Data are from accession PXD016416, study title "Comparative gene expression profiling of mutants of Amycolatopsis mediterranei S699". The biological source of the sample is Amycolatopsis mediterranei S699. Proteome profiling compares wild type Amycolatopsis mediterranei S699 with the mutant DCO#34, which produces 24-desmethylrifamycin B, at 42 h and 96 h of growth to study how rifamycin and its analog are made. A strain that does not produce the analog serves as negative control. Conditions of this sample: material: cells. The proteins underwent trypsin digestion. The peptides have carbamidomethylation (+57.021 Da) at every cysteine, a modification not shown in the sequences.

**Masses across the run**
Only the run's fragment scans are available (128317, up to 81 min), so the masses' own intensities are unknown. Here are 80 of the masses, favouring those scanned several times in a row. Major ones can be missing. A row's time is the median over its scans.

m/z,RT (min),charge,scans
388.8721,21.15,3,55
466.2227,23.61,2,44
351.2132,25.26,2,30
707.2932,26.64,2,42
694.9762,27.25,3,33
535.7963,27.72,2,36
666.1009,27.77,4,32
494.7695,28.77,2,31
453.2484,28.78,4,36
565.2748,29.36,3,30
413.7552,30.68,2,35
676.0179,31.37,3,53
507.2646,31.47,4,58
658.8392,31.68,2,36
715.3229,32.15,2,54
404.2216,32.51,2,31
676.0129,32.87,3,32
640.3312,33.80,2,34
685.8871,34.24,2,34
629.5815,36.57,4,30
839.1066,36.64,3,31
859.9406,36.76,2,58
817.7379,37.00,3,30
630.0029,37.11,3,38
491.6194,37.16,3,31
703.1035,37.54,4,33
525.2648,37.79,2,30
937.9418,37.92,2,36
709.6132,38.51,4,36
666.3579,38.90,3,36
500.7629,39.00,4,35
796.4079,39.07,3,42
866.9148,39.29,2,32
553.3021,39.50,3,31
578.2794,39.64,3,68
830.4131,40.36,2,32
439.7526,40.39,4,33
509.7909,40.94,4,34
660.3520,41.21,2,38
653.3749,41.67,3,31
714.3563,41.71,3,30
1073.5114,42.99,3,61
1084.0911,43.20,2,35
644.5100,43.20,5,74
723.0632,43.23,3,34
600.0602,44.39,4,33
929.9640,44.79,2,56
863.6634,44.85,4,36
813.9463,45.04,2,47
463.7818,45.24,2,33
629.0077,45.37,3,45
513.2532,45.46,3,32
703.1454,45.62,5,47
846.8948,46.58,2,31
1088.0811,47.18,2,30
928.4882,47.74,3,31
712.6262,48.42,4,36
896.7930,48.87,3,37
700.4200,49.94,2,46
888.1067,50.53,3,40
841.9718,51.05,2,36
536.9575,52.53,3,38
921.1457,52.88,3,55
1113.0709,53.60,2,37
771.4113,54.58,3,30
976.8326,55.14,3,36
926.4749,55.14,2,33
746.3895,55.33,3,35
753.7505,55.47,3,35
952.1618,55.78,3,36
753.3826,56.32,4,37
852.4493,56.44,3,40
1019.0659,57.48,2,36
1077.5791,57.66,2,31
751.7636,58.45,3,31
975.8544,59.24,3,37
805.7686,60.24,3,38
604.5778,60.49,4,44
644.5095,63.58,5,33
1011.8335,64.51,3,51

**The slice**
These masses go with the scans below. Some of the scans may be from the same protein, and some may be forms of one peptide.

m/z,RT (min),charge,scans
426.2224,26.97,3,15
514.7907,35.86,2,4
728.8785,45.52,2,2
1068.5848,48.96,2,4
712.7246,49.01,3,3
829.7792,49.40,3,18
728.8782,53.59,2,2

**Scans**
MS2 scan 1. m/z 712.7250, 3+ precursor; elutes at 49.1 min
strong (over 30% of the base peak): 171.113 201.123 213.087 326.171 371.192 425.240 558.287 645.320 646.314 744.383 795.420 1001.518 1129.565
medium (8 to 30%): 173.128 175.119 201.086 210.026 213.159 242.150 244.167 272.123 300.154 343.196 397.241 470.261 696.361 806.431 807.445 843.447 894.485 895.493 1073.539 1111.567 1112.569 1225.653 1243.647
Best hit: VAAEVPDIVIGAGTVVSPDQAK (confidence 0.99)
Source protein: 2-dehydro-3-deoxy-phosphogluconate aldolase (RAM_11945, A0A9R0NUF6)
Fragment annotation:
558.29: y5
645.32: y6
744.38: y7
843.45: y8
1001.52: y10
1129.57: y12
171.11: b2
242.15: b3
371.19: b4
470.26: b5
795.42: b8
894.49: b9
201.12: y2-NH3
1111.57: y12-H2O
1112.57: y12-NH3
1225.65: y13-NH3
343.20: a4
201.09: AE internal
213.09: PD internal
213.16: IV internal
272.12: AAE internal
300.15: AEV internal
326.17: EVP internal
425.24: VPDI internal

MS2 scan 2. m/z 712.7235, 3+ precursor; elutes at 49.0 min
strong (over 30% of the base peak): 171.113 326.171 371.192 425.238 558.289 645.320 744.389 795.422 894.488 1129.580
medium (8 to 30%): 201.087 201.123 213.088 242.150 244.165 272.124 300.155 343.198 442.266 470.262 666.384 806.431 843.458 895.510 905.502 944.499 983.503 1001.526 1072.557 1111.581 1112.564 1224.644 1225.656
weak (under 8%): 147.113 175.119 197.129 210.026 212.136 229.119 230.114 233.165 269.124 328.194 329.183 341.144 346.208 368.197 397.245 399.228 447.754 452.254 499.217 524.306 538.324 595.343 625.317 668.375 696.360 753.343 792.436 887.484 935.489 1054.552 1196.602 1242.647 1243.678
Same precursor as scan 1 and at about the same time. Recurring here: scan 1's b8, b9, y5, y6, y7, y8, y10 and y12.
Best hit: VAAEVPDIVIGAGTVVSPDQAK (confidence 0.99)
Source protein: 2-dehydro-3-deoxy-phosphogluconate aldolase (RAM_11945, A0A9R0NUF6)
Fragment annotation:
147.11: y1
346.21: y3
558.29: y5
645.32: y6
744.39: y7
843.46: y8
944.50: y9
1001.53: y10
1072.56: y11
1129.58: y12
171.11: b2
242.15: b3
371.19: b4
470.26: b5
795.42: b8
894.49: b9
201.12: y2-NH3
329.18: y3-NH3
1054.55: y11-H2O
1111.58: y12-H2O
1112.56: y12-NH3
1224.64: y13-H2O
452.25: b5-H2O
343.20: a4
442.27: a5
197.13: VP internal
201.09: AE internal
213.09: PD internal
229.12: EV internal
230.11: AGT internal
272.12: AAE internal
300.16: AEV internal
326.17: EVP internal
341.14: PDQ internal
425.24: VPDI internal
538.32: PDIVI internal
595.34: PDIVIG internal
1225.66: y13-H2O isotope

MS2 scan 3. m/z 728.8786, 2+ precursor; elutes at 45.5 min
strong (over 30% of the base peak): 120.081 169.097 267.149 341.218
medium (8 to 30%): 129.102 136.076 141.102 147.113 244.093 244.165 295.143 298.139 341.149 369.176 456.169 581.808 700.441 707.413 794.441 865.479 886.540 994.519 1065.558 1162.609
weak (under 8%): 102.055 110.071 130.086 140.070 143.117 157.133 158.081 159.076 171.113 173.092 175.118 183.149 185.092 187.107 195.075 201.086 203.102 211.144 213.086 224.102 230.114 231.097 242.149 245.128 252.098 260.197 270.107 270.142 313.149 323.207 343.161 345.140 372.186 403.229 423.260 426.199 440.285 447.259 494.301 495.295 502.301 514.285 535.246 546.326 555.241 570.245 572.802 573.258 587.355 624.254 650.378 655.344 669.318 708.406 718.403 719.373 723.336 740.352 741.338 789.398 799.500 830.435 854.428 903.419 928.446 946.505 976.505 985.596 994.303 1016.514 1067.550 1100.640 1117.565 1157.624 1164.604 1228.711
Best hit: FFPAEASGGVAYLK (confidence 0.99)
Source protein: 2-dehydro-3-deoxy-phosphogluconate aldolase (RAM_11945, A0A9R0NUF6)
Fragment annotation:
147.11: y1
260.20: y2
423.26: y3
494.30: y4
707.41: y7
794.44: y8
865.48: y9
994.52: y10
1065.56: y11
1162.61: y12
581.81: y12++
655.34: y13++
295.14: b2
129.10: y1-H2O
130.09: y1-NH3
976.51: y10-H2O
572.80: y12-H2O++
267.15: a2
298.14: PAE internal
345.14: EASG internal
369.18: PAEA internal
447.26: VAYL internal
102.06: immonium E
120.08: immonium F
136.08: immonium Y

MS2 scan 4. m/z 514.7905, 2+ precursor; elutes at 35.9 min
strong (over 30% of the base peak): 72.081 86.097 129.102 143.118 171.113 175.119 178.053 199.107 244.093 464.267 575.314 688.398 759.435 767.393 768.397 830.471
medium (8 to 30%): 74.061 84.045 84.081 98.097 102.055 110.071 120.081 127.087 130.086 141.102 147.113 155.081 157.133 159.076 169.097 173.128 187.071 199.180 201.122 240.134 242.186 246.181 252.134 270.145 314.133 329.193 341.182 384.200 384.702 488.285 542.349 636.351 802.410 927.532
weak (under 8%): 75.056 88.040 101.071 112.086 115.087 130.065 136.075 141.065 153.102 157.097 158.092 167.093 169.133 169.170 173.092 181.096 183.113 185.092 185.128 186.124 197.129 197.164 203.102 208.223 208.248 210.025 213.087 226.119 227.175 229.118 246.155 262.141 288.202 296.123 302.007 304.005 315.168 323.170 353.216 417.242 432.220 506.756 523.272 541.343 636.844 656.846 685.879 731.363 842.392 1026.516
Best hit: TPAALSAIER (confidence 0.99)
Source protein: 2-dehydro-3-deoxy-phosphogluconate aldolase (RAM_11945, A0A9R0NUF6)
Fragment annotation:
175.12: y1
417.24: y3
488.29: y4
575.31: y5
688.40: y6
759.44: y7
830.47: y8
927.53: y9
464.27: y9++
199.11: b2
270.15: b3
341.18: b4
158.09: y1-NH3
181.10: b2-H2O
252.13: b3-H2O
323.17: b4-H2O
74.06: a1
171.11: a2
240.13: PAA internal
353.22: PAAL internal
84.05: immonium E-H2O
86.10: immonium L/I
102.06: immonium E
112.09: immonium R-NH3

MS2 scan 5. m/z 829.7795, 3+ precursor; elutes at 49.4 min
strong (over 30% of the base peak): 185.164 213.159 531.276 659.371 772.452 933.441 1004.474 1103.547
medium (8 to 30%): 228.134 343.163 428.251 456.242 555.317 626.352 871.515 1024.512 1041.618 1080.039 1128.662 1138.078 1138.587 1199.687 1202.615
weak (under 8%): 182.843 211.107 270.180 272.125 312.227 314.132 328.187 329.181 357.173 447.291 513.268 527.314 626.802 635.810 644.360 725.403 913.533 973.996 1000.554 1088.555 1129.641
Best hit: unidentified

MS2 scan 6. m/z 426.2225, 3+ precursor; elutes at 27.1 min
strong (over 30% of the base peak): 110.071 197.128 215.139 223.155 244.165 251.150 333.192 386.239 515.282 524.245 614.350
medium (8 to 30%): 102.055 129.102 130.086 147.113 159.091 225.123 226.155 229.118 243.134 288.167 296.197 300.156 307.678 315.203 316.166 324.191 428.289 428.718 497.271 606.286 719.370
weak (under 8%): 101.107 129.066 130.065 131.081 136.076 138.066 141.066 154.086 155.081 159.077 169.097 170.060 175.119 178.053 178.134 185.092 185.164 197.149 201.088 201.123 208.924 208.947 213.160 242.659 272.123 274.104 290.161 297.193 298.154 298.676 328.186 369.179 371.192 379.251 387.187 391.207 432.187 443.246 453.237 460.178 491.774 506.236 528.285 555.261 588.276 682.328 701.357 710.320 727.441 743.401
Best hit: none found

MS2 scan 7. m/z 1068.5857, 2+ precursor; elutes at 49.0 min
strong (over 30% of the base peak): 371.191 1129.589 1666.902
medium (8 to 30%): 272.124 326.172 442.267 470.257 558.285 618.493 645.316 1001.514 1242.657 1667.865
Same neutral mass as scan 1, at another charge and at about the same time. Shared peaks include that scan's b4, b5, y5, y6, y10 and y12.
Best hit: VAAEVPDIVIGAGTVVSPDQAK (confidence 0.90)
Source protein: 2-dehydro-3-deoxy-phosphogluconate aldolase (RAM_11945, A0A9R0NUF6)
Fragment annotation:
558.29: y5
645.32: y6
1001.51: y10
1129.59: y12
1242.66: y13
1666.90: y17
371.19: b4
470.26: b5
272.12: AAE internal
326.17: EVP internal

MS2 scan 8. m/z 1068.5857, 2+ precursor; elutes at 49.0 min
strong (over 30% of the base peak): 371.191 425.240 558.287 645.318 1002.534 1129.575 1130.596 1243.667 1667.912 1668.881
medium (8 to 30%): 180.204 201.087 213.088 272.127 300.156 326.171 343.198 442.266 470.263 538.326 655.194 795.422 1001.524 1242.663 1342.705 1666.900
Same precursor as scan 7 and at about the same time. The peaks in common include scan 7's b4, b5, y5, y6, y10, y12, y13 and y17.
Best hit: VAAEVPDIVIGAGTVVSPDQAK (confidence 0.90)
Source protein: 2-dehydro-3-deoxy-phosphogluconate aldolase (RAM_11945, A0A9R0NUF6)
Fragment annotation:
558.29: y5
645.32: y6
1001.52: y10
1129.58: y12
1242.66: y13
1666.90: y17
371.19: b4
470.26: b5
795.42: b8
343.20: a4
442.27: a5
201.09: AE internal
213.09: PD internal
300.16: AEV internal
326.17: EVP internal
425.24: VPDI internal
538.33: PDIVI internal

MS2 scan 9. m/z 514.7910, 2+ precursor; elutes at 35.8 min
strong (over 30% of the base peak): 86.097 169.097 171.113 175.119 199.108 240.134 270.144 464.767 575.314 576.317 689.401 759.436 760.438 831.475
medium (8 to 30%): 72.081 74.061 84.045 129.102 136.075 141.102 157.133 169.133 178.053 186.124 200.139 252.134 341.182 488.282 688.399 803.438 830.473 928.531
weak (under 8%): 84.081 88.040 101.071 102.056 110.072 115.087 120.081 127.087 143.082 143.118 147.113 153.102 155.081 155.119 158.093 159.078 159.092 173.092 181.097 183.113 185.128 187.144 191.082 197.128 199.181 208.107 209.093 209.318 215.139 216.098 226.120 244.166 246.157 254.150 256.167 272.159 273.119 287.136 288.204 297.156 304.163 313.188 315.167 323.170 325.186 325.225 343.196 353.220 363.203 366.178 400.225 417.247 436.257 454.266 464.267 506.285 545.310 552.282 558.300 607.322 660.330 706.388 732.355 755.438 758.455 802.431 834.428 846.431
The same precursor as scan 4 and at about the same time. The peaks in common include that scan's y1, y3, y4, y5, y6, y7, y8 and y9++.
Best hit: TPAALSAIER (confidence 0.99)
Source protein: 2-dehydro-3-deoxy-phosphogluconate aldolase (RAM_11945, A0A9R0NUF6)
Fragment annotation:
175.12: y1
304.16: y2
417.25: y3
488.28: y4
575.31: y5
688.40: y6
759.44: y7
830.47: y8
464.27: y9++
199.11: b2
270.14: b3
341.18: b4
454.27: b5
158.09: y1-NH3
287.14: y2-NH3
181.10: b2-H2O
252.13: b3-H2O
323.17: b4-H2O
436.26: b5-H2O
74.06: a1
171.11: a2
313.19: a4
240.13: PAA internal
254.15: ALS-H2O internal
256.17: AAL internal
272.16: ALS internal
343.20: AALS internal
353.22: PAAL internal
84.05: immonium E-H2O
86.10: immonium L/I
102.06: immonium E

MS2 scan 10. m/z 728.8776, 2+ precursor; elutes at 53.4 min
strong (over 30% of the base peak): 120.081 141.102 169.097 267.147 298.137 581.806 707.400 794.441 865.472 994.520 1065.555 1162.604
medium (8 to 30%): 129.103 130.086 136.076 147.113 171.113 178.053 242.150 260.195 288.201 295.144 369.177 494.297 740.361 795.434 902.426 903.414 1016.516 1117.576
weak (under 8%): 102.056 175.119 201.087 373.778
The same precursor as scan 3, but 8 min later. Shared peaks include scan 3's y4, y7, y8, y9, y10, y11, y12 and y12++.
Best hit: FFPAEASGGVAYLK (confidence 0.99)
Source protein: 2-dehydro-3-deoxy-phosphogluconate aldolase (RAM_11945, A0A9R0NUF6)
Fragment annotation:
147.11: y1
260.20: y2
494.30: y4
707.40: y7
794.44: y8
865.47: y9
994.52: y10
1065.56: y11
1162.60: y12
581.81: y12++
295.14: b2
129.10: y1-H2O
130.09: y1-NH3
267.15: a2
141.10: PA-CO internal
169.10: PA internal
171.11: VA internal
201.09: AE internal
298.14: PAE internal
369.18: PAEA internal
102.06: immonium E
120.08: immonium F
136.08: immonium Y

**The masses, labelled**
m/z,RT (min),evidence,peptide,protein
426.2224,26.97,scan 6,unknown,-
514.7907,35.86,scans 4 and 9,TPAALSAIER,2-dehydro-3-deoxy-phosphogluconate aldolase (A0A9R0NUF6)
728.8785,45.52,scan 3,FFPAEASGGVAYLK,2-dehydro-3-deoxy-phosphogluconate aldolase (A0A9R0NUF6)
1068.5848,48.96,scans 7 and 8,VAAEVPDIVIGAGTVVSPDQAK,2-dehydro-3-deoxy-phosphogluconate aldolase (A0A9R0NUF6)
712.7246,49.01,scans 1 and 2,VAAEVPDIVIGAGTVVSPDQAK,2-dehydro-3-deoxy-phosphogluconate aldolase (A0A9R0NUF6)
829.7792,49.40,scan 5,unknown,-
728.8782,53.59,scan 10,FFPAEASGGVAYLK,2-dehydro-3-deoxy-phosphogluconate aldolase (A0A9R0NUF6)

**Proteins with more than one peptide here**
- Scans 1, 2, 3, 4, 7, 8, 9 and 10: 3 peptides of 2-dehydro-3-deoxy-phosphogluconate aldolase (RAM_11945, A0A9R0NUF6). These scans cover residues 46-77 and 130-143 of its 201 residues.